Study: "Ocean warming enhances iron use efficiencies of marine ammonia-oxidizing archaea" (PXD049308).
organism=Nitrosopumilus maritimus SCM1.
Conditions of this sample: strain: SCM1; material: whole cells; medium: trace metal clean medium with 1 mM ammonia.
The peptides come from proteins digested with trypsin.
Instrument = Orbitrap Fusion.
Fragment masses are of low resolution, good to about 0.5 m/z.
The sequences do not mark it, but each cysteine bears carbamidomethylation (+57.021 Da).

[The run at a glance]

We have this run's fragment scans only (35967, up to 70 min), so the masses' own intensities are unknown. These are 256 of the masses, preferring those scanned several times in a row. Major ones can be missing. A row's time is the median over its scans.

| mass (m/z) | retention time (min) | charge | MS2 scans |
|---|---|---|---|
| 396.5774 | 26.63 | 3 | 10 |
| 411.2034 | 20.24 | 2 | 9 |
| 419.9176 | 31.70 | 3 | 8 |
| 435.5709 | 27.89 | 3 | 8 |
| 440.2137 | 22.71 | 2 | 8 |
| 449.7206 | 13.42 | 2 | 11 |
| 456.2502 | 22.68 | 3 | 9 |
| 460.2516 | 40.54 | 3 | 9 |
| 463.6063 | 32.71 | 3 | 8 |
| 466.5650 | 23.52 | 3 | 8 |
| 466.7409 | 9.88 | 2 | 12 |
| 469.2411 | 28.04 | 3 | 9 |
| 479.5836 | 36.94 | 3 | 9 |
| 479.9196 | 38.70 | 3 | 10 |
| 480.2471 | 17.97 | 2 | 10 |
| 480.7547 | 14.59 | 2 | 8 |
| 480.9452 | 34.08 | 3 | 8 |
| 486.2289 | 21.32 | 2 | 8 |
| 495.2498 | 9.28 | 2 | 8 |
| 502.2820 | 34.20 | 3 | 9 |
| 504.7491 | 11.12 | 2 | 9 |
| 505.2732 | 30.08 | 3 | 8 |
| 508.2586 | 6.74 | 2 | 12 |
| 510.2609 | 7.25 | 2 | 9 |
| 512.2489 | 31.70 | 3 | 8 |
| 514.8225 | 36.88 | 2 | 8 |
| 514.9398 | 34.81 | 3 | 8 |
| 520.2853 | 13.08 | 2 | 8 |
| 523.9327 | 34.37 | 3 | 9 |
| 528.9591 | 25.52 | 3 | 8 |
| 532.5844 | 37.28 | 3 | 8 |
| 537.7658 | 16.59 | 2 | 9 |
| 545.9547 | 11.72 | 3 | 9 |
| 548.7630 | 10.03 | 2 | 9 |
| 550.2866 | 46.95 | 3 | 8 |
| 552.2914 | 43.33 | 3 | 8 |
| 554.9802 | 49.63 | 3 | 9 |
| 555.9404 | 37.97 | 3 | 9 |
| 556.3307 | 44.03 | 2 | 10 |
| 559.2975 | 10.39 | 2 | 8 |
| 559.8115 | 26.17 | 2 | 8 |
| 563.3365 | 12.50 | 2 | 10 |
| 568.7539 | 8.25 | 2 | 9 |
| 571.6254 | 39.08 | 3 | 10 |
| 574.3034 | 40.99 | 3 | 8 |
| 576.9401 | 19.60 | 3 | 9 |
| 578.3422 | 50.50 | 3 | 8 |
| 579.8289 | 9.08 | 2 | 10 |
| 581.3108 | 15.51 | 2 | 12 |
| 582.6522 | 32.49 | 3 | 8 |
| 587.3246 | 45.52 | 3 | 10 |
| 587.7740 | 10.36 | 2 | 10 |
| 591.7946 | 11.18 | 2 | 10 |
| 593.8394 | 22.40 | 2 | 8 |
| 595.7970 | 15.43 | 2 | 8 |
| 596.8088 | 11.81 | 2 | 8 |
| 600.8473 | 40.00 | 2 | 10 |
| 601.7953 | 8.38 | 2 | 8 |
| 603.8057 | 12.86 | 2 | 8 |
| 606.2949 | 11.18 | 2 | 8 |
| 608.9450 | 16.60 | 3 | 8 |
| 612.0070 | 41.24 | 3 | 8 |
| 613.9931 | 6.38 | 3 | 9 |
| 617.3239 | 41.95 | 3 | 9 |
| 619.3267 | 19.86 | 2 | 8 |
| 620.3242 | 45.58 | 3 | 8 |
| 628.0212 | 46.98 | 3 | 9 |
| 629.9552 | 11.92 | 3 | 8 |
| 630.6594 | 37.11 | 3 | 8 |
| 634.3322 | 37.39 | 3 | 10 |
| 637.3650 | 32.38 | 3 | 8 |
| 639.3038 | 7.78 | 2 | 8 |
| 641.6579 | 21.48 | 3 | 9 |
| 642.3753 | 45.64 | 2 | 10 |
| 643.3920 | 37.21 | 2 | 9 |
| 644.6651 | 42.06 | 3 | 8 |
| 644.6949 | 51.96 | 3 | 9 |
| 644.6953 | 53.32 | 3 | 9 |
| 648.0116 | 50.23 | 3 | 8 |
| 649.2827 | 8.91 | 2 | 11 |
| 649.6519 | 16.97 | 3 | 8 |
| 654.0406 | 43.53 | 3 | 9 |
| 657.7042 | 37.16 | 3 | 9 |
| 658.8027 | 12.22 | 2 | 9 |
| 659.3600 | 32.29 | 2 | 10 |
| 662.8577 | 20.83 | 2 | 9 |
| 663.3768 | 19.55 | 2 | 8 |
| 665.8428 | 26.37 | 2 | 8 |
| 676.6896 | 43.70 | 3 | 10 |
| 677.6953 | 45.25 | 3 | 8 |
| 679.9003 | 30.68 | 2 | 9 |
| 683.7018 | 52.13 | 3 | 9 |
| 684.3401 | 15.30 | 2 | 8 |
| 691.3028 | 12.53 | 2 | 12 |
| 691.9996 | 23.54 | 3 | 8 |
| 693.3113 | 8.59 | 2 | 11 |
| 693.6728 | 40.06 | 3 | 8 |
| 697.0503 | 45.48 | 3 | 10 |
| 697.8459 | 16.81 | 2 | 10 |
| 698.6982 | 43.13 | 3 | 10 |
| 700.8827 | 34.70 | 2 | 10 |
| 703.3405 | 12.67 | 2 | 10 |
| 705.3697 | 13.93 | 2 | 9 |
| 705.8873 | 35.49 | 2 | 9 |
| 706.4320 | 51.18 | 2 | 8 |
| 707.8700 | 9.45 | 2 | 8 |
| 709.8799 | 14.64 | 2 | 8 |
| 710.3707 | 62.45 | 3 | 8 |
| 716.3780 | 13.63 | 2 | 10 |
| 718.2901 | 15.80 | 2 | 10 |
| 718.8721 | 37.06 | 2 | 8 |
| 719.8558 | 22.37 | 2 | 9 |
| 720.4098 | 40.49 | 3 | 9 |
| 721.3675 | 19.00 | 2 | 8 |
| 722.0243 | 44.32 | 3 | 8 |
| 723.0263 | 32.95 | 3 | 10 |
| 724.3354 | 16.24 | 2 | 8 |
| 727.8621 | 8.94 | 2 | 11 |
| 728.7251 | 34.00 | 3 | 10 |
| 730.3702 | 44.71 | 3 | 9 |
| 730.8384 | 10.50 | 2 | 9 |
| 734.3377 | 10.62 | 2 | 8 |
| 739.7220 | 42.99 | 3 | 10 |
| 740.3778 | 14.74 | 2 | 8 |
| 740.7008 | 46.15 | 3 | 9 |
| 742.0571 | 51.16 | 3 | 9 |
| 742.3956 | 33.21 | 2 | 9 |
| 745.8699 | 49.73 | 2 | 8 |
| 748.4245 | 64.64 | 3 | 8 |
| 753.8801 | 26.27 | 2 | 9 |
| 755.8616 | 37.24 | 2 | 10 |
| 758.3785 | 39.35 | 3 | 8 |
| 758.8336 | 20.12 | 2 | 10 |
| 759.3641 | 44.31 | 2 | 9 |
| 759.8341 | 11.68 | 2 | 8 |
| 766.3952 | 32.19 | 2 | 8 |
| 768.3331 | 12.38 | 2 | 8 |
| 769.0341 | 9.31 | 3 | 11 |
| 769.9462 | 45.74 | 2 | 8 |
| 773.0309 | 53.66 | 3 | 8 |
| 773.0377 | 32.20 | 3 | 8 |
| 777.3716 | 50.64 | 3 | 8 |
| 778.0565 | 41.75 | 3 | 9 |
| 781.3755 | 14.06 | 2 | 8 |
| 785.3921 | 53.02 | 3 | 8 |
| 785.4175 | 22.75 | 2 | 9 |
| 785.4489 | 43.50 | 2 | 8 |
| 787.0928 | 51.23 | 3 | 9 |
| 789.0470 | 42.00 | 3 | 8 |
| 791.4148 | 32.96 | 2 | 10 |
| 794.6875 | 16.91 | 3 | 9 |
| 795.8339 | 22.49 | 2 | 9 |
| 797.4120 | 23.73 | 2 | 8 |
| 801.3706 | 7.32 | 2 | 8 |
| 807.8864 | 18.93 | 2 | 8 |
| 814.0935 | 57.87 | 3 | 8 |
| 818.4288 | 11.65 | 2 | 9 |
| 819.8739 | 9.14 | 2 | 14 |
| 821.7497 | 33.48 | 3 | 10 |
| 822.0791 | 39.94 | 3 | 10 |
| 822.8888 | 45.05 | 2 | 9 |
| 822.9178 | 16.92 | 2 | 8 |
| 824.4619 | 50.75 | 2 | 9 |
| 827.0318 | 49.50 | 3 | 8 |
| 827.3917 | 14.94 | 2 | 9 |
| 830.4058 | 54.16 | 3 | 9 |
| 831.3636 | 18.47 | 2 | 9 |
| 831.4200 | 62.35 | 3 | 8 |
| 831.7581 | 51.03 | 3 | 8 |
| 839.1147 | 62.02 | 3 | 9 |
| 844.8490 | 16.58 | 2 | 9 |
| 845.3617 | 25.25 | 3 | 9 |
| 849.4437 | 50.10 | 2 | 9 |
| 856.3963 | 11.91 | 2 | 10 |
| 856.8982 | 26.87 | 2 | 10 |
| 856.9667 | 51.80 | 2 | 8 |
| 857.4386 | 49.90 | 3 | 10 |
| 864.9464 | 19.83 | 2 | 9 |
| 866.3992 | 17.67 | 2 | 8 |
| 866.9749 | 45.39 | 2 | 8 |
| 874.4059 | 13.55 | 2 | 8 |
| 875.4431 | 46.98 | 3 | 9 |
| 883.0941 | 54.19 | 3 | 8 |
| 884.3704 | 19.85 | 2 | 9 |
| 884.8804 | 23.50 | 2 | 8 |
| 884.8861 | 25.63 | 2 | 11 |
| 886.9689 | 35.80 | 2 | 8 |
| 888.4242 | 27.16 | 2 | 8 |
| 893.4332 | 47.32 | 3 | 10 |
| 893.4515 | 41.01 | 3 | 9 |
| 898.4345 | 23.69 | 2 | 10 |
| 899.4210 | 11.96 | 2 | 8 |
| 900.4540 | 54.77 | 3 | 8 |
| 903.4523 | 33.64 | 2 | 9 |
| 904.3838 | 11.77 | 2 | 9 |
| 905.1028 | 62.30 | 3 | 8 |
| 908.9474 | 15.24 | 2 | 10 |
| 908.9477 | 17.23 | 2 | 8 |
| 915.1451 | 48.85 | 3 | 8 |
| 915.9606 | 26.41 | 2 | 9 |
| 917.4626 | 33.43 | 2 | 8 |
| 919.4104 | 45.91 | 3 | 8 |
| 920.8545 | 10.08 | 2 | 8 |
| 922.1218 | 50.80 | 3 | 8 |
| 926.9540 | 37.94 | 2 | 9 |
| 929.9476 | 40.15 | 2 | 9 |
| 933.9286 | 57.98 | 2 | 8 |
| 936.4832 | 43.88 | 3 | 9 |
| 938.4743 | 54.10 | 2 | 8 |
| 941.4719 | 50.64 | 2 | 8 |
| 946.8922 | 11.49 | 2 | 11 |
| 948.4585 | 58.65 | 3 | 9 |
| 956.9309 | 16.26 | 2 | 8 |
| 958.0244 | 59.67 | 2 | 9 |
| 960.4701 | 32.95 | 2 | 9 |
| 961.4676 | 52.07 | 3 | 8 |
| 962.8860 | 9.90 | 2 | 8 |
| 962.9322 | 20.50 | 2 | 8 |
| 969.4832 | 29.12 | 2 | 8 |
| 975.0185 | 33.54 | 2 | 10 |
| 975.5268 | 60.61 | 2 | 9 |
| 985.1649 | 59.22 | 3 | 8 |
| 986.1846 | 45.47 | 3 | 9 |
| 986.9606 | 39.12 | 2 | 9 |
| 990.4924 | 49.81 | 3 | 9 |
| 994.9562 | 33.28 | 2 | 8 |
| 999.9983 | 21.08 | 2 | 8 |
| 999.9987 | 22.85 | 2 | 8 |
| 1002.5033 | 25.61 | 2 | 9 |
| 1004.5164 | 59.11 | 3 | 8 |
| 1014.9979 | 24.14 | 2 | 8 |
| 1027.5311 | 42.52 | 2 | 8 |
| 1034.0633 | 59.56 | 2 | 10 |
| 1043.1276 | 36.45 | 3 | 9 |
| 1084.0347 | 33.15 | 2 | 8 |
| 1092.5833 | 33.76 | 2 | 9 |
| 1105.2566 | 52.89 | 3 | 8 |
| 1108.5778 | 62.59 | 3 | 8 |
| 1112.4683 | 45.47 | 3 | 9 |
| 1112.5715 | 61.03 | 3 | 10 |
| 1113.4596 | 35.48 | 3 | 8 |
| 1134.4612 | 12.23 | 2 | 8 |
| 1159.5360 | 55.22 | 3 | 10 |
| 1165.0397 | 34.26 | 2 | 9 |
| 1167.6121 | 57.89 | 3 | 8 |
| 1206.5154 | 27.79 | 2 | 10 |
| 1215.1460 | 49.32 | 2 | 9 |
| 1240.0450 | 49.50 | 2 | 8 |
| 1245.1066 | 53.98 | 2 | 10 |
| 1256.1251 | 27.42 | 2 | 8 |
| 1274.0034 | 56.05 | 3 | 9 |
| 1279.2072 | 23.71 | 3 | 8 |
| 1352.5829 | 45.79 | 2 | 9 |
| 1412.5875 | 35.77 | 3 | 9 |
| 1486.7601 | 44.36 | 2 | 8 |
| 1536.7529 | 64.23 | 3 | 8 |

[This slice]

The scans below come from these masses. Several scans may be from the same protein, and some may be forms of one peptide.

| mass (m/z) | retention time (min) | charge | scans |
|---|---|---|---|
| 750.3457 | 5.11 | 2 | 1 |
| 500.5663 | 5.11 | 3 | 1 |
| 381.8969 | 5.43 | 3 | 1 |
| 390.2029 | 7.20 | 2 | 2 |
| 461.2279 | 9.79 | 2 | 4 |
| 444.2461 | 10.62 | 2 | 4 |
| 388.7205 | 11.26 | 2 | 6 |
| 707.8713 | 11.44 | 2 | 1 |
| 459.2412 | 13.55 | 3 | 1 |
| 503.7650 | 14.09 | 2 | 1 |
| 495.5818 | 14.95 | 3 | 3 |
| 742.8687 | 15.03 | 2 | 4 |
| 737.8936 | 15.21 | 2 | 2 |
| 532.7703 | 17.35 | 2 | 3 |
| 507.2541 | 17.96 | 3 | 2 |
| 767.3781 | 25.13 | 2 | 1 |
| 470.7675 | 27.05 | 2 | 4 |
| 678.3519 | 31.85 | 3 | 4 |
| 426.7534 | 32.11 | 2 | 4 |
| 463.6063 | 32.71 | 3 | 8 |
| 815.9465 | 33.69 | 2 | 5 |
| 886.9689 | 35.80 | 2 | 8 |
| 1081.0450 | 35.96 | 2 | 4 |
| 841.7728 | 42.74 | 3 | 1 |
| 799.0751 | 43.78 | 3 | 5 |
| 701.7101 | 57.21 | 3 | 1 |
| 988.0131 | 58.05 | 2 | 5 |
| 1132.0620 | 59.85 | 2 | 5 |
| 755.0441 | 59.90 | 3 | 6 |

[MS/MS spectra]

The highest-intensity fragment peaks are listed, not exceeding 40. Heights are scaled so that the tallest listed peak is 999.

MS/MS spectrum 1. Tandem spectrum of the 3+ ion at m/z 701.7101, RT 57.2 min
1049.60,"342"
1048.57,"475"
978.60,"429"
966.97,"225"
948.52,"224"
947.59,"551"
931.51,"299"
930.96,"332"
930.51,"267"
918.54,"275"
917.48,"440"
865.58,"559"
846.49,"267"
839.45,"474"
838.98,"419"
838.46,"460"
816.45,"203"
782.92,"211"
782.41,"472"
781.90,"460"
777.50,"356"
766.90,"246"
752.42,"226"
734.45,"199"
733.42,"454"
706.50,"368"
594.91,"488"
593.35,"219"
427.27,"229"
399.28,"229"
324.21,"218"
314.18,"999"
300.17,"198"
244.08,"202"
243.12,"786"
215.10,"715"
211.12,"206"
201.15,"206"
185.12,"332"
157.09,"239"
Plausible peptides:
* IEAILGENDVMAISEELKK as its M+1 isotope	90%
Protein: Nitrogen regulatory protein P-II (Nmar_0587, A9A354)
Ion assignments: 314.18 = b3; 243.12 = b2; 215.10 = a2; 1048.57 = y9; 781.90 = y14²⁺; 838.46 = y15²⁺; 733.42 = y6; 917.48 = y8; 978.60 = b18²⁺; 1049.60 = y9 13C; 930.96 = y17²⁺; 918.54 = y8 13C; 846.49 = y7; 427.27 = b4; 399.28 = a4; 593.35 = b11²⁺; 734.45 = y6 13C

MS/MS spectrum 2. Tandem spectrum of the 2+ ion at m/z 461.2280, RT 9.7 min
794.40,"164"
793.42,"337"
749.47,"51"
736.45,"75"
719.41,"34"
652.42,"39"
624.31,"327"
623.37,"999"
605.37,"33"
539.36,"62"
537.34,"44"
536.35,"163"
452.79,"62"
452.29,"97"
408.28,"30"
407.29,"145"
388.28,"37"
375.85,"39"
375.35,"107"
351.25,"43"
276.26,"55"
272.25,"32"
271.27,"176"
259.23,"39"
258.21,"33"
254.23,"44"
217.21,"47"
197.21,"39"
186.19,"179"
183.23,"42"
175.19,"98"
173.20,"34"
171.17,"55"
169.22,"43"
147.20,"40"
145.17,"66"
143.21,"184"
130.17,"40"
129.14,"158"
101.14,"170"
Plausible peptides:
* GAGLSEMTR	99%
Protein: pyruvate, phosphate dikinase (Nmar_0951, A9A2D6)
Ion assignments: 623.37 = y5; 793.42 = y7; 624.31 = y5 13C; 186.19 = b3; 271.27 = a4; 101.14 = a2; 794.40 = y7 13C; 536.35 = y4; 129.14 = b2; 407.29 = y3; 175.19 = y1; 452.29 = precursor-H2O²⁺; 736.45 = y6; 276.26 = y2; 537.34 = y4 13C; 259.23 = y2-NH3; 605.37 = y5-H2O; 258.21 = y2-H2O; 408.28 = y3 13C

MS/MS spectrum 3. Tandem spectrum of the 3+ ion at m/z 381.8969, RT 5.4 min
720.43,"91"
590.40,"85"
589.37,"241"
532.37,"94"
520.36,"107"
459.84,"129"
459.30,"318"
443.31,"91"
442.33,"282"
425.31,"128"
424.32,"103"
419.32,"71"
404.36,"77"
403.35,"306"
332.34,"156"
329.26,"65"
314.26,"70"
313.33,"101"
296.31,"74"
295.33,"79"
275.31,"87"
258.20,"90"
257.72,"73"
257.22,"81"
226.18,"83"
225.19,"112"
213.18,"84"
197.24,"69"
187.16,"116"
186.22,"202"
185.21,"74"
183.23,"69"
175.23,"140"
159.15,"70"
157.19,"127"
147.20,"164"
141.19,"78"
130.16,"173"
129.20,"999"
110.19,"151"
Plausible peptides:
* KAIELGEAGKK	99%
Protein: pyruvate, phosphate dikinase (Nmar_0951, A9A2D6)
Ion assignments: 129.20 = y1-H2O; 403.35 = y4; 442.33 = b4; 589.37 = y6; 147.20 = y1; 332.34 = y3; 425.31 = b4-NH3; 157.19 = b3²⁺; 424.32 = b4-H2O; 313.33 = b3; 532.37 = y5; 443.31 = b4 13C; 275.31 = y2; 590.40 = y6 13C; 404.36 = y4 13C; 257.72 = y5-H2O²⁺; 183.23 = b2-NH3; 197.24 = y6³⁺

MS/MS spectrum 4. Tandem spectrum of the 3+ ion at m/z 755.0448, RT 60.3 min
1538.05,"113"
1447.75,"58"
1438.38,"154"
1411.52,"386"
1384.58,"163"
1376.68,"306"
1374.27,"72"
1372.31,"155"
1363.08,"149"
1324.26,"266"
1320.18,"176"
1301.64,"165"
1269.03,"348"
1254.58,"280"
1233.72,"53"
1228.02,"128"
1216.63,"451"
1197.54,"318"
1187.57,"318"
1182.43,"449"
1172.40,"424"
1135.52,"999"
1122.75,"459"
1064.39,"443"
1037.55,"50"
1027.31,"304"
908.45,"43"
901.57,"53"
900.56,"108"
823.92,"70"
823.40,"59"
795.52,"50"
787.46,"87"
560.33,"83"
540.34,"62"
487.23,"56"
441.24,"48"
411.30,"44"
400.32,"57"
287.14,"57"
Plausible peptides:
* SGAAISMPGMMDTILNLGLNEK	90%
Protein: pyruvate, phosphate dikinase (Nmar_0951, A9A2D6)
Ion assignments: 900.56 = y8; 787.46 = y7; 560.33 = y5; 823.40 = y15²⁺; 287.14 = b4; 400.32 = b5; 487.23 = b6; 901.57 = y8 13C

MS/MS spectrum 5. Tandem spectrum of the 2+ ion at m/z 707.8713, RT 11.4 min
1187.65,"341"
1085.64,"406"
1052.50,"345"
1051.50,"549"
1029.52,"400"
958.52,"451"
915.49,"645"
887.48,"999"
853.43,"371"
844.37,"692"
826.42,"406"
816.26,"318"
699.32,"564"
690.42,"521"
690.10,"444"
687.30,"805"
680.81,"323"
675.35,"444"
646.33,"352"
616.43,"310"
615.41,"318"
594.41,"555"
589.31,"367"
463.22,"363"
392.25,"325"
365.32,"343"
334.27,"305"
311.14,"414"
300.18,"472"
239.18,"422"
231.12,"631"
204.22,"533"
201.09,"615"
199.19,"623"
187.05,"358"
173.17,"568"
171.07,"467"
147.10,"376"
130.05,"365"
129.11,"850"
Plausible peptides:
* TVEGLATQTQNPR	99%
Protein: pyruvate, phosphate dikinase (Nmar_0951, A9A2D6)
Ion assignments: 844.37 = y7; 915.49 = y8; 201.09 = b2; 173.17 = a2; 1085.64 = y10; 1029.52 = b10; 615.41 = y5

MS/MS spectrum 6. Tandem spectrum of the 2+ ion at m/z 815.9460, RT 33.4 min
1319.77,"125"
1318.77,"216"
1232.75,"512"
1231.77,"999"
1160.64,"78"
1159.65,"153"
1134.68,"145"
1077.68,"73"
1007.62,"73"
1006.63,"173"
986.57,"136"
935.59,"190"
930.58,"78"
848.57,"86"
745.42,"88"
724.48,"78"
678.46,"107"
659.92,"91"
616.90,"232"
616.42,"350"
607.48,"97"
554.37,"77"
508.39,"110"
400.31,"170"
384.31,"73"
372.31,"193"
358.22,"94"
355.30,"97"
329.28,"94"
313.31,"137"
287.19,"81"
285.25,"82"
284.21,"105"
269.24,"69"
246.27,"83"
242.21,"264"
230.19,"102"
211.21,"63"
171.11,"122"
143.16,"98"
Plausible peptides:
* GIAASPGAASGIAVFDVK	99%
Protein: pyruvate, phosphate dikinase (Nmar_0951, A9A2D6)
Ion assignments: 1231.77 = y13; 1232.75 = y13 13C; 616.42 = y13²⁺; 242.21 = b3; 1318.77 = y14; 372.31 = a5; 935.59 = y9; 1006.63 = y10; 400.31 = b5; 1134.68 = y12; 313.31 = b4; 1319.77 = y14 13C; 171.11 = b2; 508.39 = y4; 678.46 = y6; 143.16 = a2; 607.48 = y5 or b8-H2O; 659.92 = y14²⁺; 848.57 = y8; 246.27 = y2; 554.37 = b7; 1077.68 = y11

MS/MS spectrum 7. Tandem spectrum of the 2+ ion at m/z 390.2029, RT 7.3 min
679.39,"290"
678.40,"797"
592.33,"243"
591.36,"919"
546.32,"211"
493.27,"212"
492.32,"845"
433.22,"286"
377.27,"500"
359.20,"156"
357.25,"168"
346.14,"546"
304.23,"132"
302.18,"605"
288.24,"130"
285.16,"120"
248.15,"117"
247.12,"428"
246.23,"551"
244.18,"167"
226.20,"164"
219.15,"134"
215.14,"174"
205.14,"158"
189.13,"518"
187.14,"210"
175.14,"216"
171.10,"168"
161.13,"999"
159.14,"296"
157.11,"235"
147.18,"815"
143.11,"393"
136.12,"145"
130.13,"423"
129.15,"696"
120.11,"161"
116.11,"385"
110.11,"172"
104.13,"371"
Plausible peptides:
* TSVDMVK	99%
Protein: pyruvate, phosphate dikinase (Nmar_0951, A9A2D6)
Ion assignments: 161.13 = a2; 591.36 = y5; 492.32 = y4; 147.18 = y1; 678.40 = y6; 129.15 = y1-H2O; 246.23 = y2; 189.13 = b2; 377.27 = y3; 104.13 = immonium M; 679.39 = y6 13C; 592.33 = y5 13C; 493.27 = y4 13C; 171.10 = b2-H2O; 359.20 = y3-H2O; 288.24 = b3

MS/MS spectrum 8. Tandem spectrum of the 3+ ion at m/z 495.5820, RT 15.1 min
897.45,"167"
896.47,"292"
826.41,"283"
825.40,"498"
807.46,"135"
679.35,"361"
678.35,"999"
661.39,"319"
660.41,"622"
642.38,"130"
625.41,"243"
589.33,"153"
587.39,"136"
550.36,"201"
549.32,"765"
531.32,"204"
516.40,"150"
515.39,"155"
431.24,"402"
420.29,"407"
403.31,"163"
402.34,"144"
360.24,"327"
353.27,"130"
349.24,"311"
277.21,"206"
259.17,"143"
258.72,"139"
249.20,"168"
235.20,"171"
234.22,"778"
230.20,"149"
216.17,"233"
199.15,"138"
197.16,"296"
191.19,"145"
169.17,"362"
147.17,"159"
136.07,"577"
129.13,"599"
Plausible peptides:
* TKPVYAFEEADSK	99%
Protein: pyruvate, phosphate dikinase (Nmar_0951, A9A2D6)
Ion assignments: 678.35 = y6; 234.22 = y2; 549.32 = y5; 660.41 = b6; 129.13 = y1-H2O; 136.07 = immonium Y; 825.40 = y7; 420.29 = y4; 679.35 = y6 13C; 661.39 = b6 13C; 349.24 = y3; 896.47 = y8; 826.41 = y7 13C; 216.17 = y2-H2O; 531.32 = y5-H2O; 550.36 = y5 13C; 897.45 = y8 13C; 403.31 = y4-NH3; 147.17 = y1; 589.33 = b5; 230.20 = b2; 402.34 = y4-H2O; 807.46 = b7; 642.38 = b6-H2O

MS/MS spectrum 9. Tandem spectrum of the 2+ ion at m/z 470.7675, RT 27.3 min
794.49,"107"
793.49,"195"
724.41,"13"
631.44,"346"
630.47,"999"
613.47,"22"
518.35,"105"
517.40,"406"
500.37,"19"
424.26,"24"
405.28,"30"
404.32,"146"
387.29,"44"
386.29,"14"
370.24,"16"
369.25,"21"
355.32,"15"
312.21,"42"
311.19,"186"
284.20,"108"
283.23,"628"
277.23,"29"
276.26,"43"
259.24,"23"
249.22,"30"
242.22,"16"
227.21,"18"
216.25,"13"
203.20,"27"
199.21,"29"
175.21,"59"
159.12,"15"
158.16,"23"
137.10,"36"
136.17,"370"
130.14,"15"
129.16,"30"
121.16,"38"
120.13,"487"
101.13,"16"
Plausible peptides:
* FYLLQTR	99%
Protein: pyruvate, phosphate dikinase (Nmar_0951, A9A2D6)
Ion assignments: 630.47 = y5; 283.23 = a2; 517.40 = y4; 136.17 = immonium Y; 631.44 = y5 13C; 793.49 = y6; 311.19 = b2; 404.32 = y3; 794.49 = y6 13C; 518.35 = y4 13C; 175.21 = y1; 387.29 = y3-NH3; 276.26 = y2; 405.28 = y3 13C; 424.26 = b3; 158.16 = y1-NH3; 613.47 = y5-NH3

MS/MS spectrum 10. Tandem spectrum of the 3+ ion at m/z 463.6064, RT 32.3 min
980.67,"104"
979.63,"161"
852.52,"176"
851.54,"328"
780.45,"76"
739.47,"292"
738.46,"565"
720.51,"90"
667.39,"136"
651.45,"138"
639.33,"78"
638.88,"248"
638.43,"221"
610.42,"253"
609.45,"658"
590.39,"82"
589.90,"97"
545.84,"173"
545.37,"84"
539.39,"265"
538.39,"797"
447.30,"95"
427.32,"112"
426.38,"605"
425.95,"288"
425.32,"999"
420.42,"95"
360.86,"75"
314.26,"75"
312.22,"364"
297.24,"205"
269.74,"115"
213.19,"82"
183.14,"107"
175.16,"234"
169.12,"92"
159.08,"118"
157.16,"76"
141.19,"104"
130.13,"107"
Plausible peptides:
* IPAQQLEALLHR	99%
Protein: pyruvate, phosphate dikinase (Nmar_0951, A9A2D6)
Ion assignments: 425.32 = y3; 538.39 = y4 or b5; 609.45 = y5; 738.46 = y6; 312.22 = y2; 851.54 = y7 or b8; 739.47 = y6 13C; 610.42 = y5 13C; 175.16 = y1; 638.43 = y11²⁺; 979.63 = y8; 651.45 = b6; 269.74 = y4²⁺ or b5²⁺; 183.14 = a2; 980.67 = y8 13C; 589.90 = y10²⁺; 720.51 = y6-H2O; 545.37 = y9-H2O²⁺; 213.19 = y3²⁺; 780.45 = b7; 360.86 = y6-H2O²⁺

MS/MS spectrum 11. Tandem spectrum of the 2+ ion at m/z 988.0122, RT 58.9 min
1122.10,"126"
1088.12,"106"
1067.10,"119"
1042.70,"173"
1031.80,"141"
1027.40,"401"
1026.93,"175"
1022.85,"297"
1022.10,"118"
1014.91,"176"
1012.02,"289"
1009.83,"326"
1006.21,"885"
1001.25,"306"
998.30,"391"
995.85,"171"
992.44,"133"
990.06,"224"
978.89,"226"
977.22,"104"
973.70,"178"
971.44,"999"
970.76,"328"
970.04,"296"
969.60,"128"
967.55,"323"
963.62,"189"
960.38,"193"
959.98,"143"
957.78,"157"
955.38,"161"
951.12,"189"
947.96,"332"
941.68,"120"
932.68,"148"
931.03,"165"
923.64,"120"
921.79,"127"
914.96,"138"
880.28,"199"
Plausible peptides:
* FPDSPNEQLGLAIEAVFK	60%
Protein: pyruvate, phosphate dikinase (Nmar_0951, A9A2D6), if the peptide is right
Ion assignments: none

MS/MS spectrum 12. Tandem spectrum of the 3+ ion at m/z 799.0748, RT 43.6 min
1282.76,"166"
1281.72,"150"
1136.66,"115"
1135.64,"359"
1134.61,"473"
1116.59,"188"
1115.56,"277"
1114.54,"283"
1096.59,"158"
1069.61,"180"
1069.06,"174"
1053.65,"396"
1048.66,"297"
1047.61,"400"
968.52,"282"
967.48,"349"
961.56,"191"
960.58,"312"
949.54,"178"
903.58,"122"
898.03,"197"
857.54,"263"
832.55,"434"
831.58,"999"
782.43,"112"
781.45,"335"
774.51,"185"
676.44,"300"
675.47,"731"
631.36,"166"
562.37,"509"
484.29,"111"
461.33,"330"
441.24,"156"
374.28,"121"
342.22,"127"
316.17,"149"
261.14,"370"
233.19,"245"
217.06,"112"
Plausible peptides:
* ETKPEDVPAFFSSEGVLTSLGGK	99%
Protein: pyruvate, phosphate dikinase (Nmar_0951, A9A2D6)
Ion assignments: 831.58 = y9; 675.47 = y7; 562.37 = y6; 1134.61 = y12; 832.55 = y9 13C; 1047.61 = y11; 261.14 = y3; 1135.64 = y12 13C; 967.48 = b9; 781.45 = b7-H2O; 461.33 = y5; 960.58 = y10; 676.44 = y7 13C; 1048.66 = y11 13C; 1114.54 = b10; 961.56 = y10 13C; 774.51 = y8; 949.54 = b9-H2O; 631.36 = b11²⁺; 1096.59 = b21²⁺ or b10-H2O; 1281.72 = y13; 342.22 = b3-NH3; 374.28 = y4; 484.29 = b9²⁺

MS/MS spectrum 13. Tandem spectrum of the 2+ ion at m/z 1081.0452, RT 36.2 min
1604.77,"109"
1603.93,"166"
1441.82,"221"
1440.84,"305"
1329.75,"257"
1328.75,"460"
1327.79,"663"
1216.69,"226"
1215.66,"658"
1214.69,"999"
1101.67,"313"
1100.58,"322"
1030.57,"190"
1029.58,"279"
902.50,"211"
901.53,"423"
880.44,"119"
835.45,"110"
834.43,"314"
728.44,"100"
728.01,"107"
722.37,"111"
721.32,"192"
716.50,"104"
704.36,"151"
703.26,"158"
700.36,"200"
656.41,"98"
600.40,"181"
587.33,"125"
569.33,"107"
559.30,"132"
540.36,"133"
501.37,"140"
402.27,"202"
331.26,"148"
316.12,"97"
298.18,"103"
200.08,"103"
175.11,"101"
Plausible peptides:
* EIEGEYLINAQGEDVVAGVR	99%
Protein: pyruvate, phosphate dikinase (Nmar_0951, A9A2D6)
Ion assignments: 1214.69 = y12; 1327.79 = y13; 1215.66 = y12 13C; 1328.75 = y13 13C; 901.53 = y9; 1100.58 = y11; 834.43 = b7; 1440.84 = y14; 1029.58 = y10; 1441.82 = y14 13C; 902.50 = y9 13C; 402.27 = y4; 721.32 = b6; 1030.57 = y10 13C; 600.40 = y6; 1603.93 = y15; 703.26 = b6-H2O; 331.26 = y3; 501.37 = y5; 540.36 = b5-H2O; 722.37 = b6 13C; 835.45 = b7 13C; 1604.77 = y15 13C; 175.11 = y1

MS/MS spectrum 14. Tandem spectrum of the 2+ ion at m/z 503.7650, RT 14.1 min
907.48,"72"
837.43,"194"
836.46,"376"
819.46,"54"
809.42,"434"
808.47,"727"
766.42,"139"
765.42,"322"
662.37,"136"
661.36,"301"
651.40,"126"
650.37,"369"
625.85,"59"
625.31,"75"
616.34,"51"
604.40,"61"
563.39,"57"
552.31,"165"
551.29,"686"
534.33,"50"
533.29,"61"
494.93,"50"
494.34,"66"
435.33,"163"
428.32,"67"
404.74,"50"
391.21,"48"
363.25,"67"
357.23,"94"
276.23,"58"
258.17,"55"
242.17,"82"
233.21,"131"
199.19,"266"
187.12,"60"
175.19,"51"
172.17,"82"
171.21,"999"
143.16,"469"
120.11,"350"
Plausible peptides:
* VVFGVNDEK	99%
Protein: pyruvate, phosphate dikinase (Nmar_0951, A9A2D6)
Ion assignments: 171.21 = a2; 808.47 = y7; 809.42 = y7 13C; 120.11 = immonium F; 661.36 = y6; 199.19 = b2; 662.37 = y6 13C; 907.48 = y8; 604.40 = y5; 276.23 = y2; 258.17 = y2-H2O; 616.34 = b6; 494.93 = precursor-H2O²⁺; 404.74 = y7²⁺; 391.21 = y3

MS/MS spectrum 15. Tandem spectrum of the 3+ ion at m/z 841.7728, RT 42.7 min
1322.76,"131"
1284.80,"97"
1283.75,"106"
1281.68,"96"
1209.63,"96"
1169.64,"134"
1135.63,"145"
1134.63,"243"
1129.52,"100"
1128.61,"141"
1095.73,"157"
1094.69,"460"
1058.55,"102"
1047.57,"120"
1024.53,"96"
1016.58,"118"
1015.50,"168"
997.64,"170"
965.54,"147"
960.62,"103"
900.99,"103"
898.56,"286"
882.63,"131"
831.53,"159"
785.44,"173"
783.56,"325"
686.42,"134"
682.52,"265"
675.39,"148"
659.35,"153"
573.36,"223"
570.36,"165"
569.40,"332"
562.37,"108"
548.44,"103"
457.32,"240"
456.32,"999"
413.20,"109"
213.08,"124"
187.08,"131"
Compared with scan 12, this peptide measures about 128.09 Da heavier. Recurring here: that scan's y6, y7, y9, y10, y11, y12 and y13. Moved by the same mass, divided by the ion's charge: scan 12's b9²⁺ to 548.44 (b10²⁺ here).
Plausible peptides:
* KETKPEDVPAFFSSEGVLTSLGGK	90%
Protein: pyruvate, phosphate dikinase (Nmar_0951, A9A2D6)
Ion assignments: 1134.63 = y12; 831.53 = y9; 675.39 = y7; 1135.63 = y12 13C; 686.42 = b12-H2O²⁺; 187.08 = y2-NH3; 1047.57 = y11; 562.37 = y6; 960.62 = y10; 548.44 = b10²⁺; 1281.68 = y13; 1024.53 = b9

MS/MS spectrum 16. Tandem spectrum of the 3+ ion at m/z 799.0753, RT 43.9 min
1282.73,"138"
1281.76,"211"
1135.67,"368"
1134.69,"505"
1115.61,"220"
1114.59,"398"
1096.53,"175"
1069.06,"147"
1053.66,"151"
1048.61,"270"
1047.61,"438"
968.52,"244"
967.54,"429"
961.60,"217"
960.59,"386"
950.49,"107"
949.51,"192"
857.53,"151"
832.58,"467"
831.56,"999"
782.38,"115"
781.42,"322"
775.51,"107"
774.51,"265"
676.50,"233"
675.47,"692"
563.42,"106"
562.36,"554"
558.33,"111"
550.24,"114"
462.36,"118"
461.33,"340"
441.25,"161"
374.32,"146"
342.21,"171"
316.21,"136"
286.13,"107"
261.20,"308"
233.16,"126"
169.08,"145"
Same precursor as scan 12 and at about the same time. Recurring here: that scan's y6, y7, y8, y9, y10, y11, y12 and y13.
Plausible peptides:
* ETKPEDVPAFFSSEGVLTSLGGK	99%
Protein: pyruvate, phosphate dikinase (Nmar_0951, A9A2D6)
Ion assignments: 831.56 = y9; 675.47 = y7; 562.36 = y6; 1134.69 = y12; 832.58 = y9 13C; 1047.61 = y11; 967.54 = b9; 1114.59 = b10; 960.59 = y10; 1135.67 = y12 13C; 461.33 = y5; 781.42 = b7-H2O; 261.20 = y3; 1048.61 = y11 13C; 774.51 = y8; 968.52 = b9 13C; 676.50 = y7 13C; 1115.61 = b10 13C; 961.60 = y10 13C; 1281.76 = y13; 949.51 = b9-H2O; 1096.53 = b10-H2O or b21²⁺; 342.21 = b3-NH3; 374.32 = y4; 1282.73 = y13 13C; 462.36 = y5 13C; 775.51 = y8 13C; 563.42 = y6 13C

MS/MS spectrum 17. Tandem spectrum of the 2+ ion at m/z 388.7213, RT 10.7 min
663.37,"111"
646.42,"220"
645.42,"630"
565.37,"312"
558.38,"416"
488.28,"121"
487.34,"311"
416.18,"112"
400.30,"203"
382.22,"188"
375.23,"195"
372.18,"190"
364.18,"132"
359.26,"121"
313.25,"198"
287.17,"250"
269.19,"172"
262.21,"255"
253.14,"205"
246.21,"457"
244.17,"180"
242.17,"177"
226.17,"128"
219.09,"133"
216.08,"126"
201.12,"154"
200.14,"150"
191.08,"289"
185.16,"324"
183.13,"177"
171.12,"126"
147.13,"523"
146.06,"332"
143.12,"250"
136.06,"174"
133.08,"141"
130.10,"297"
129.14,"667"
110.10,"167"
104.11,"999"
Plausible peptides:
* MSAGALVK	99%
Protein: pyruvate, phosphate dikinase (Nmar_0951, A9A2D6)
Ion assignments: 129.14 = y1-H2O; 645.42 = y7; 147.13 = y1; 246.21 = y2; 558.38 = y6; 487.34 = y5; 191.08 = a2; 262.21 = a3; 646.42 = y7 13C; 244.17 = y5²⁺; 201.12 = b2-H2O; 219.09 = b2; 359.26 = y3; 488.28 = y5 13C

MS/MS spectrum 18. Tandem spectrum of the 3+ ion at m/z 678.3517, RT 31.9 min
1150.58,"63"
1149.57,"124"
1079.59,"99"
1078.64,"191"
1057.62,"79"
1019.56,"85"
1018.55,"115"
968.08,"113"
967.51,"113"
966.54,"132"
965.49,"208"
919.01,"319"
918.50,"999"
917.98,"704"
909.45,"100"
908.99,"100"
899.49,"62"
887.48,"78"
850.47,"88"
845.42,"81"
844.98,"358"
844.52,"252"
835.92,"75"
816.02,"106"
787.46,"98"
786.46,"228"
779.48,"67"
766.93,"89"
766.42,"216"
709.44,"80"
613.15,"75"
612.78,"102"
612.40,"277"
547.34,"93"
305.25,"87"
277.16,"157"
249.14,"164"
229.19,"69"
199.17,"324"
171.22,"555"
Plausible peptides:
* VVFGVNDEKFDHVLESAK	90%
Protein: pyruvate, phosphate dikinase (Nmar_0951, A9A2D6)
Ion assignments: 917.98 = y16²⁺; 171.22 = a2; 199.17 = b2; 612.40 = y16³⁺; 844.52 = y15²⁺; 766.42 = y13²⁺ or y7-NH3; 816.02 = y14²⁺; 547.34 = y5; 305.25 = y3; 709.44 = y12²⁺; 899.49 = b16-H2O²⁺

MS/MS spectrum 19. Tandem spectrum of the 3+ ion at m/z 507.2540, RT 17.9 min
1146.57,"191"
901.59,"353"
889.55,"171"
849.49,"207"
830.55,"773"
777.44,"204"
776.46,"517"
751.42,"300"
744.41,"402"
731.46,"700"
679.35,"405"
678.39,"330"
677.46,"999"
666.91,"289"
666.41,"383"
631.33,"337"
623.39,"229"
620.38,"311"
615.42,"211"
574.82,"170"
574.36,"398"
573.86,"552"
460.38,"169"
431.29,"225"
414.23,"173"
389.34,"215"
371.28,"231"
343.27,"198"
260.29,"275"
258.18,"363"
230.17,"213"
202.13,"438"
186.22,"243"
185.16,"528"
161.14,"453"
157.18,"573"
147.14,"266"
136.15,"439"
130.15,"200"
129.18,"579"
Plausible peptides:
* GMGKPCIVGCAELK	99%
Protein: pyruvate, phosphate dikinase (Nmar_0951, A9A2D6)
Ion assignments: 677.46 = y6; 129.18 = y1-H2O; 573.86 = y10²⁺; 776.46 = y7; 161.14 = a2; 744.41 = b7; 666.41 = y12²⁺; 631.33 = b6; 678.39 = y6 13C; 620.38 = y5; 260.29 = y2; 147.14 = y1; 371.28 = y3-H2O; 389.34 = y3; 777.44 = y7 13C; 1146.57 = y10; 889.55 = y8; 460.38 = y4

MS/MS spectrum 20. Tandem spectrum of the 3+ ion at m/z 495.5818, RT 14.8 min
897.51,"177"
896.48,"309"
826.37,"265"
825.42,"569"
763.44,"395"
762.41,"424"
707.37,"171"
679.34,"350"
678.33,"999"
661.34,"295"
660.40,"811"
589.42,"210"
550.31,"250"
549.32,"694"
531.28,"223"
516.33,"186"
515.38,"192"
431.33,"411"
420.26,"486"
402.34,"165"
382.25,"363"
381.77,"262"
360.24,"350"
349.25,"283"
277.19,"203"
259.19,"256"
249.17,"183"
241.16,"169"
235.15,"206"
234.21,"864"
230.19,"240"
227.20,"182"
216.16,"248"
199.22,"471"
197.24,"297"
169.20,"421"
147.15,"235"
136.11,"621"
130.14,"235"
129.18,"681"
The same precursor as scan 8 and at about the same time. Recurring here: that scan's y1, y2, y3, y4, y5, y6, y7 and y8.
Plausible peptides:
* TKPVYAFEEADSK	99%
Protein: pyruvate, phosphate dikinase (Nmar_0951, A9A2D6)
Ion assignments: 678.33 = y6; 234.21 = y2; 660.40 = b6; 549.32 = y5; 129.18 = y1-H2O; 136.11 = immonium Y; 825.42 = y7; 420.26 = y4; 679.34 = y6 13C; 896.48 = y8; 661.34 = b6 13C; 349.25 = y3; 826.37 = y7 13C; 550.31 = y5 13C; 216.16 = y2-H2O; 230.19 = b2; 147.15 = y1; 531.28 = y5-H2O; 589.42 = b5; 897.51 = y8 13C; 402.34 = y4-H2O

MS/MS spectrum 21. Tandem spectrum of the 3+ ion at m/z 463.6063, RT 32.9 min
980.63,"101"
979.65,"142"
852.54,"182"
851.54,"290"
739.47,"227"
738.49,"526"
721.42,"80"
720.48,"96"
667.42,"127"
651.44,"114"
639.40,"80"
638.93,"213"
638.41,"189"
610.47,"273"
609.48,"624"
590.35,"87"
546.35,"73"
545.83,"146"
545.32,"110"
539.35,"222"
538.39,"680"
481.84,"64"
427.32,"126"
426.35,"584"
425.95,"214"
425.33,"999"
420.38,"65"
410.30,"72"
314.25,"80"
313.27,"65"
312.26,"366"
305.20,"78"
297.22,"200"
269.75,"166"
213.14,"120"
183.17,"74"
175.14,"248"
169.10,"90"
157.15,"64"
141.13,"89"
Same precursor as scan 10. Shared peaks include that scan's y1, y2, y3, y3²⁺, y5, y6, y8 and y11²⁺.
Plausible peptides:
* IPAQQLEALLHR	99%
Protein: pyruvate, phosphate dikinase (Nmar_0951, A9A2D6)
Ion assignments: 425.33 = y3; 538.39 = y4 or b5; 609.48 = y5; 738.49 = y6; 312.26 = y2; 851.54 = y7 or b8; 610.47 = y5 13C; 175.14 = y1; 739.47 = y6 13C; 638.41 = y11²⁺; 269.75 = y4²⁺ or b5²⁺; 979.65 = y8; 213.14 = y3²⁺; 651.44 = b6; 980.63 = y8 13C; 720.48 = y6-H2O; 305.20 = y5²⁺; 183.17 = a2; 410.30 = b4

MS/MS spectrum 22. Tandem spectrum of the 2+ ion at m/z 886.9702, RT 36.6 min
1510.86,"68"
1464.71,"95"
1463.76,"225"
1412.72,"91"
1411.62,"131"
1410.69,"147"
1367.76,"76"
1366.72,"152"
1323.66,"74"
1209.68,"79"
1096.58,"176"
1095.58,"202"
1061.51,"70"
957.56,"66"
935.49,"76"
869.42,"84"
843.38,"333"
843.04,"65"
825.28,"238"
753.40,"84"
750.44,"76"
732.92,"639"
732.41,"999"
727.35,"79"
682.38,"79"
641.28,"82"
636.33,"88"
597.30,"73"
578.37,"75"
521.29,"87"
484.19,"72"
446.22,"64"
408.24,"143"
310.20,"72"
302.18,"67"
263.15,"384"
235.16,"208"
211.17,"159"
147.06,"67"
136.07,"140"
Plausible peptides:
* LPVPPGFTITTEVCNK	90%
Protein: pyruvate, phosphate dikinase (Nmar_0951, A9A2D6)
Ion assignments: 732.41 = y13²⁺; 1463.76 = y13; 211.17 = b2; 1366.72 = y12; 1464.71 = y13 13C; 1367.76 = y12 13C; 750.44 = y6; 310.20 = b3; 147.06 = y1

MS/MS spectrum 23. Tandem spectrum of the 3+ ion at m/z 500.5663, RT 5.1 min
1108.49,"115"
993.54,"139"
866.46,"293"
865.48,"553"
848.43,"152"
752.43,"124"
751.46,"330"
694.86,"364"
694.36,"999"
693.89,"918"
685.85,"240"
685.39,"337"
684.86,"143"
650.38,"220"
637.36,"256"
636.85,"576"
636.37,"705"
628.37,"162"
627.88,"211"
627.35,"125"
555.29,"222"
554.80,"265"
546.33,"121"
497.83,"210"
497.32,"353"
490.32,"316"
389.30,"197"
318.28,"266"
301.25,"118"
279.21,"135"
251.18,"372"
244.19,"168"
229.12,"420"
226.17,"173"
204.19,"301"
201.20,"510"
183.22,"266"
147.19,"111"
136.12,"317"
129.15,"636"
Plausible peptides:
* IDYDKNTCTANGK	99%
Protein: pyruvate, phosphate dikinase (Nmar_0951, A9A2D6)
Ion assignments: 693.89 = y12²⁺; 636.37 = y11²⁺; 129.15 = y1-H2O; 865.48 = y8; 201.20 = a2; 229.12 = b2; 497.32 = y9²⁺; 751.46 = y7; 136.12 = immonium Y; 490.32 = y5; 204.19 = y2; 866.46 = y8 13C; 318.28 = y3; 554.80 = y10²⁺; 650.38 = y6; 389.30 = y4; 848.43 = y8-NH3; 684.86 = y12-H2O²⁺; 993.54 = y9; 627.35 = y11-H2O²⁺; 752.43 = y7 13C; 301.25 = y3-NH3; 1108.49 = y10; 147.19 = y1

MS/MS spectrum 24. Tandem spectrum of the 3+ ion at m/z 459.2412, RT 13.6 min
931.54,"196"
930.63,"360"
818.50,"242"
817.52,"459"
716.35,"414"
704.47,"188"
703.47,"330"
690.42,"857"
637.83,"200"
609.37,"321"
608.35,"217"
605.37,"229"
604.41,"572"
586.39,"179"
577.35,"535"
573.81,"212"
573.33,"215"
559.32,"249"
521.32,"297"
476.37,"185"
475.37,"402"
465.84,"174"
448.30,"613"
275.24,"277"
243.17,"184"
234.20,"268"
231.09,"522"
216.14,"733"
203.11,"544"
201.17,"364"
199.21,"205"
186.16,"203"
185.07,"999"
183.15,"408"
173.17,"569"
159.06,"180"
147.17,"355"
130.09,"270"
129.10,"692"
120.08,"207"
Plausible peptides:
* DDSQLNVESLKK	99%
Protein: pyruvate, phosphate dikinase (Nmar_0951, A9A2D6)
Ion assignments: 129.10 = y1-H2O; 604.41 = y5; 203.11 = a2; 231.09 = b2; 817.52 = y7; 475.37 = y4; 930.63 = y8; 147.17 = y1; 703.47 = y6; 275.24 = y2; 559.32 = b5; 818.50 = y7 13C; 605.37 = y5 13C; 573.33 = y10²⁺; 931.54 = y8 13C; 704.47 = y6 13C; 586.39 = y5-H2O; 465.84 = y8²⁺

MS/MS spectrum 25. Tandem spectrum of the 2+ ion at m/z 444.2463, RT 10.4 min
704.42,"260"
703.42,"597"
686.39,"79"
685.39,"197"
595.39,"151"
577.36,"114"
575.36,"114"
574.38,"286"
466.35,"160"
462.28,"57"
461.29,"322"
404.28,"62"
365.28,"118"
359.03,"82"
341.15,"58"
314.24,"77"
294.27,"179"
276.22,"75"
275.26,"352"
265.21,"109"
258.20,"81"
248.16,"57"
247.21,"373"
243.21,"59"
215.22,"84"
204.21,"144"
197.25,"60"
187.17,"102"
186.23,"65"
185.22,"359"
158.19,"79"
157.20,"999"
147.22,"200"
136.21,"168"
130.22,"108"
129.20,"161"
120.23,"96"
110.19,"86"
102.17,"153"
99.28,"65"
Plausible peptides:
* AIELGEAGK	99%
Protein: pyruvate, phosphate dikinase (Nmar_0951, A9A2D6)
Ion assignments: 157.20 = a2; 703.42 = y7; 185.22 = b2; 275.26 = y3; 461.29 = y5; 574.38 = y6; 704.42 = y7 13C; 147.22 = y1; 685.39 = y7-H2O; 129.20 = y1-H2O; 466.35 = b5-H2O; 595.39 = b6-H2O; 204.21 = y2; 575.36 = y6 13C; 187.17 = y2-NH3; 258.20 = y3-NH3; 314.24 = b3; 404.28 = y4; 462.28 = y5 13C

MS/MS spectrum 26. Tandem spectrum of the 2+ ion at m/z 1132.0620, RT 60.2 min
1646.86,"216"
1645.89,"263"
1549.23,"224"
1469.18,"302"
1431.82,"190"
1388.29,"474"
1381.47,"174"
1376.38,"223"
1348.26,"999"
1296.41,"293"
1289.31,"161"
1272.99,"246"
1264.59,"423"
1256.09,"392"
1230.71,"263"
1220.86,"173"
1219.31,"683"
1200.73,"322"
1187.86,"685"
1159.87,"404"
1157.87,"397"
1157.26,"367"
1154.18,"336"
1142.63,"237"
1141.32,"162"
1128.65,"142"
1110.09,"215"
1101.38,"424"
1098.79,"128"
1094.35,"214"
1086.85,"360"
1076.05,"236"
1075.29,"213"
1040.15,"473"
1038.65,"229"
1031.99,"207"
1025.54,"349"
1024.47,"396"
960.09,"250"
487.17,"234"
Plausible peptides:
* SGAAISMPGMMDTILNLGLNEK	60%
Protein: pyruvate, phosphate dikinase (Nmar_0951, A9A2D6), if the peptide is right
Ion assignments: 1024.47 = y19²⁺; 1645.89 = y15; 487.17 = b6; 1646.86 = y15 13C

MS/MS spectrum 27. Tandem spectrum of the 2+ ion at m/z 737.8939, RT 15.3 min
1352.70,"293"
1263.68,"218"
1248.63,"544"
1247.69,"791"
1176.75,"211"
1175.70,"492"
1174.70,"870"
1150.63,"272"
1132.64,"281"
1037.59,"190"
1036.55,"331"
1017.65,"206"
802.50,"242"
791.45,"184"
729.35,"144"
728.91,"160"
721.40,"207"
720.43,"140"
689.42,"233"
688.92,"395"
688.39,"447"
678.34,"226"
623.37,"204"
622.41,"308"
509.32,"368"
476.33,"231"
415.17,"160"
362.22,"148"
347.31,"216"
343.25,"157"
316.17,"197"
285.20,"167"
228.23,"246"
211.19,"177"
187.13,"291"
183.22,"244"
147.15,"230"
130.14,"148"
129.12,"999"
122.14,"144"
Plausible peptides:
* VKDDSQLNVESLK	99%
Protein: pyruvate, phosphate dikinase (Nmar_0951, A9A2D6)
Ion assignments: 129.12 = y1-H2O; 1247.69 = y11; 1248.63 = y11 13C; 688.39 = y12²⁺; 509.32 = y9²⁺; 1132.64 = y10; 228.23 = b2; 802.50 = y7; 689.42 = y6; 476.33 = y4; 147.15 = y1; 347.31 = y3; 1017.65 = y9; 211.19 = b2-NH3; 728.91 = precursor-H2O²⁺; 343.25 = b3

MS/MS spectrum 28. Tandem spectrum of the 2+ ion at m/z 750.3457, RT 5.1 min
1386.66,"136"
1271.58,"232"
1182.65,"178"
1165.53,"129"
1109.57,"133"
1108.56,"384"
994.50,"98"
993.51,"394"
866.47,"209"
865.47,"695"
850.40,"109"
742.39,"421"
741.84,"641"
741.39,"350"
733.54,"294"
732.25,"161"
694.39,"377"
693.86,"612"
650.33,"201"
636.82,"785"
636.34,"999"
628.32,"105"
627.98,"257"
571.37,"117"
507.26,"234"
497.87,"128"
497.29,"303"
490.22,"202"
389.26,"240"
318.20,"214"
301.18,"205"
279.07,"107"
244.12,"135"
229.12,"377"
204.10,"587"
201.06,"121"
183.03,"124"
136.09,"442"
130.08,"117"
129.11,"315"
The same neutral mass as scan 23, at another charge and at about the same time. Recurring here: scan 23's y5, y6, y8, y9, y9²⁺, y10, y11²⁺ and y12²⁺.
Plausible peptides:
* IDYDKNTCTANGK	99%
Protein: pyruvate, phosphate dikinase (Nmar_0951, A9A2D6)
Ion assignments: 636.34 = y11²⁺; 865.47 = y8; 741.84 = precursor-H2O²⁺; 693.86 = y12²⁺; 204.10 = y2; 136.09 = immonium Y; 993.51 = y9; 1108.56 = y10; 229.12 = b2; 129.11 = y1-H2O; 497.29 = y9²⁺; 389.26 = y4; 507.26 = b4; 1271.58 = y11; 318.20 = y3; 866.47 = y8 13C; 301.18 = y3-NH3; 490.22 = y5; 650.33 = y6; 1182.65 = b10; 1386.66 = y12; 1109.57 = y10 13C; 1165.53 = b10-NH3; 201.06 = a2; 850.40 = b7; 994.50 = y9 13C

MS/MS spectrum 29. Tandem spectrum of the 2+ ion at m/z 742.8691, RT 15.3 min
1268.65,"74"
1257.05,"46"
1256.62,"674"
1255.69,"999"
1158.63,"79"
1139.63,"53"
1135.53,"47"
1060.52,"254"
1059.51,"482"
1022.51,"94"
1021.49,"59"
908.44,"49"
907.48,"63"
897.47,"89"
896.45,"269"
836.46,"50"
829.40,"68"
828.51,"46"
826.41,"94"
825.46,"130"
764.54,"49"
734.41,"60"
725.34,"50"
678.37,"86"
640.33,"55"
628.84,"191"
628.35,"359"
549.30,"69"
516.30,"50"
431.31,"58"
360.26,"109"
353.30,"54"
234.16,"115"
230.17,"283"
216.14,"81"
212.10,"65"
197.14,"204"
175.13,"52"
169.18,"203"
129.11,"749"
The same neutral mass as scan 20, in a different charge state and at about the same time. Recurring here: scan 20's b2, y2, y5, y6, y7 and y8.
Plausible peptides:
* TKPVYAFEEADSK	99%
Protein: pyruvate, phosphate dikinase (Nmar_0951, A9A2D6)
Ion assignments: 1255.69 = y11; 129.11 = y1-H2O; 1256.62 = y11 13C; 1059.51 = y9; 628.35 = y11²⁺; 230.17 = b2; 896.45 = y8; 1060.52 = y9 13C; 825.46 = y7; 234.16 = y2; 897.47 = y8 13C; 678.37 = y6; 216.14 = y2-H2O; 1158.63 = y10; 549.30 = y5; 212.10 = b2-H2O

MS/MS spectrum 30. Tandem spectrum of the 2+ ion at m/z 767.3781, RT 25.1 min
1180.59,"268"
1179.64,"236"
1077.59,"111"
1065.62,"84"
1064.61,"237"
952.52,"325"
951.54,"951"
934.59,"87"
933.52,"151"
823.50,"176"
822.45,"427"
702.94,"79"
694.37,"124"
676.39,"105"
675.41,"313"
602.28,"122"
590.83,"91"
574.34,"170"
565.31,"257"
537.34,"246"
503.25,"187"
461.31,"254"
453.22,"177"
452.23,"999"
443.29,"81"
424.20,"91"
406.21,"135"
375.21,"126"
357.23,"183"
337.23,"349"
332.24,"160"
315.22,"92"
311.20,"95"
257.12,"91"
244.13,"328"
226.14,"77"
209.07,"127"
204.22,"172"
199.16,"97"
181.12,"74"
Plausible peptides:
* EPQDIEFTIEQGK	99%
Protein: pyruvate, phosphate dikinase (Nmar_0951, A9A2D6)
Ion assignments: 452.23 = b4-H2O; 951.54 = y8; 822.45 = y7; 337.23 = b3-H2O; 952.52 = y8 13C; 675.41 = y6; 565.31 = b5-H2O; 461.31 = y4; 1064.61 = y9; 1179.64 = y10; 823.50 = y7 13C; 204.22 = y2; 574.34 = y5; 332.24 = y3; 933.52 = y8-H2O; 209.07 = b2-H2O; 694.37 = b6-H2O; 676.39 = y6 13C; 199.16 = a2; 315.22 = y3-NH3; 934.59 = y8-H2O 13C; 1065.62 = y9 13C; 443.29 = y4-H2O; 702.94 = y12²⁺

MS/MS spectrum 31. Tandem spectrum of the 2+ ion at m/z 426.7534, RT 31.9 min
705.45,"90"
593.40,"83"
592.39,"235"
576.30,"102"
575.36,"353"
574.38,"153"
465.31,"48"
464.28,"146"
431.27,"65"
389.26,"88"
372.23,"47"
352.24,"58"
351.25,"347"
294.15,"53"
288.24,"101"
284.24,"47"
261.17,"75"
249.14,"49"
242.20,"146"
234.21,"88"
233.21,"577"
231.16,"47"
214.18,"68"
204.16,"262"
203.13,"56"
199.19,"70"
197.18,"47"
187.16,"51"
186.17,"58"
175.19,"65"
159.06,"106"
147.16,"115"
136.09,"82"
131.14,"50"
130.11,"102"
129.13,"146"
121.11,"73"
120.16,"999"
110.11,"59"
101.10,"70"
Plausible peptides:
* FIQLFGK	99%
Protein: pyruvate, phosphate dikinase (Nmar_0951, A9A2D6)
Ion assignments: 233.21 = a2; 575.36 = y5-NH3; 351.25 = y3; 204.16 = y2; 592.39 = y5; 574.38 = y5-H2O; 129.13 = y1-H2O; 464.28 = y4; 147.16 = y1; 576.30 = y5-NH3 13C; 705.45 = y6; 389.26 = b3; 593.40 = y5 13C; 261.17 = b2; 352.24 = y3 13C; 186.17 = y2-H2O; 465.31 = y4 13C; 372.23 = b3-NH3

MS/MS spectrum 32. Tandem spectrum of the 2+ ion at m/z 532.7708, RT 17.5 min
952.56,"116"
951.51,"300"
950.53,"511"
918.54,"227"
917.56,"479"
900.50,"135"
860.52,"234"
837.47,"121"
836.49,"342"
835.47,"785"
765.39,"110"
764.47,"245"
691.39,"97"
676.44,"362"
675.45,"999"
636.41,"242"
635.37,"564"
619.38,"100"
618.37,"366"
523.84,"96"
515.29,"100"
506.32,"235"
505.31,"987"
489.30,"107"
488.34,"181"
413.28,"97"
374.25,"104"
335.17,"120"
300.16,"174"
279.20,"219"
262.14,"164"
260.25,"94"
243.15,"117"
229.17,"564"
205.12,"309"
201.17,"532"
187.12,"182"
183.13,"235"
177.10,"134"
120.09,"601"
Plausible peptides:
* FGGQGIGLCR	99%
Protein: pyruvate, phosphate dikinase (Nmar_0951, A9A2D6)
Ion assignments: 675.45 = y6; 505.31 = y4; 917.56 = y9; 618.37 = y5; 676.44 = y6 13C; 205.12 = b2; 506.32 = y4 13C; 860.52 = y8; 918.54 = y9 13C; 187.12 = b2-H2O; 488.34 = y4-NH3; 262.14 = b3; 900.50 = y9-NH3; 177.10 = a2; 335.17 = y2; 619.38 = y5 13C; 523.84 = precursor-H2O²⁺

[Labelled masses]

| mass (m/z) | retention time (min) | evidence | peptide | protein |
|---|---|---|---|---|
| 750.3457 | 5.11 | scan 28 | IDYDKNTCTANGK | pyruvate, phosphate dikinase (A9A2D6) |
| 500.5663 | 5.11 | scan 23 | IDYDKNTCTANGK | pyruvate, phosphate dikinase (A9A2D6) |
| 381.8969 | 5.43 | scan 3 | KAIELGEAGKK | pyruvate, phosphate dikinase (A9A2D6) |
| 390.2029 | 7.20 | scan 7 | TSVDMVK | pyruvate, phosphate dikinase (A9A2D6) |
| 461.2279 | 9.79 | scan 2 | GAGLSEMTR | pyruvate, phosphate dikinase (A9A2D6) |
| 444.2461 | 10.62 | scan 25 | AIELGEAGK | pyruvate, phosphate dikinase (A9A2D6) |
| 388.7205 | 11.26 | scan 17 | MSAGALVK | pyruvate, phosphate dikinase (A9A2D6) |
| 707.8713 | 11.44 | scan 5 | TVEGLATQTQNPR | pyruvate, phosphate dikinase (A9A2D6) |
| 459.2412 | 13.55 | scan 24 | DDSQLNVESLKK | pyruvate, phosphate dikinase (A9A2D6) |
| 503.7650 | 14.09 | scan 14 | VVFGVNDEK | pyruvate, phosphate dikinase (A9A2D6) |
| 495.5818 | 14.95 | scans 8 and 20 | TKPVYAFEEADSK | pyruvate, phosphate dikinase (A9A2D6) |
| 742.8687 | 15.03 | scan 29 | TKPVYAFEEADSK | pyruvate, phosphate dikinase (A9A2D6) |
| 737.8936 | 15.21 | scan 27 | VKDDSQLNVESLK | pyruvate, phosphate dikinase (A9A2D6) |
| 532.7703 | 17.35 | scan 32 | FGGQGIGLCR | pyruvate, phosphate dikinase (A9A2D6) |
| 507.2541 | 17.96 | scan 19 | GMGKPCIVGCAELK | pyruvate, phosphate dikinase (A9A2D6) |
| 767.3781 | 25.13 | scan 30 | EPQDIEFTIEQGK | pyruvate, phosphate dikinase (A9A2D6) |
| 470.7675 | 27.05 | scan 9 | FYLLQTR | pyruvate, phosphate dikinase (A9A2D6) |
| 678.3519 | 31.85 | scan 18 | VVFGVNDEKFDHVLESAK | pyruvate, phosphate dikinase (A9A2D6) |
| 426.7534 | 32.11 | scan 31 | FIQLFGK | pyruvate, phosphate dikinase (A9A2D6) |
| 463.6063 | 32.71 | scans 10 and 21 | IPAQQLEALLHR | pyruvate, phosphate dikinase (A9A2D6) |
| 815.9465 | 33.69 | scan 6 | GIAASPGAASGIAVFDVK | pyruvate, phosphate dikinase (A9A2D6) |
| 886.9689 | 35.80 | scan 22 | LPVPPGFTITTEVCNK | pyruvate, phosphate dikinase (A9A2D6) |
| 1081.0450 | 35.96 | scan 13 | EIEGEYLINAQGEDVVAGVR | pyruvate, phosphate dikinase (A9A2D6) |
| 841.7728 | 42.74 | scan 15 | KETKPEDVPAFFSSEGVLTSLGGK | pyruvate, phosphate dikinase (A9A2D6) |
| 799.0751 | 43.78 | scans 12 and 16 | ETKPEDVPAFFSSEGVLTSLGGK | pyruvate, phosphate dikinase (A9A2D6) |
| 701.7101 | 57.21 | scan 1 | IEAILGENDVMAISEELKK as its M+1 isotope | Nitrogen regulatory protein P-II (A9A354) |
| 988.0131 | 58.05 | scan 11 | FPDSPNEQLGLAIEAVFK (uncertain) | pyruvate, phosphate dikinase (A9A2D6), if the peptide is right |
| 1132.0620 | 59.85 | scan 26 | SGAAISMPGMMDTILNLGLNEK (uncertain) | pyruvate, phosphate dikinase (A9A2D6), if the peptide is right |
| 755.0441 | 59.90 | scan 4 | SGAAISMPGMMDTILNLGLNEK | pyruvate, phosphate dikinase (A9A2D6) |

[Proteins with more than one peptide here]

- Scans 2, 3, 4, 5, 6, 7, 8, 9, 10, 12, 13, 14, 15, 16, 17, 18, 19, 20, 21, 22, 23, 24, 25, 27, 28, 29, 30, 31 and 32: 24 peptides of pyruvate, phosphate dikinase (Nmar_0951, A9A2D6). These scans cover residues 4-16, 25-33, 36-51, 95-129, 138-162, 167-180, 270-289, 321-340, 344-358, 371-382, 398-426, 432-455, 465-491 and 555-564 of its 887 residues. Scans 11 and 26 may belong here too.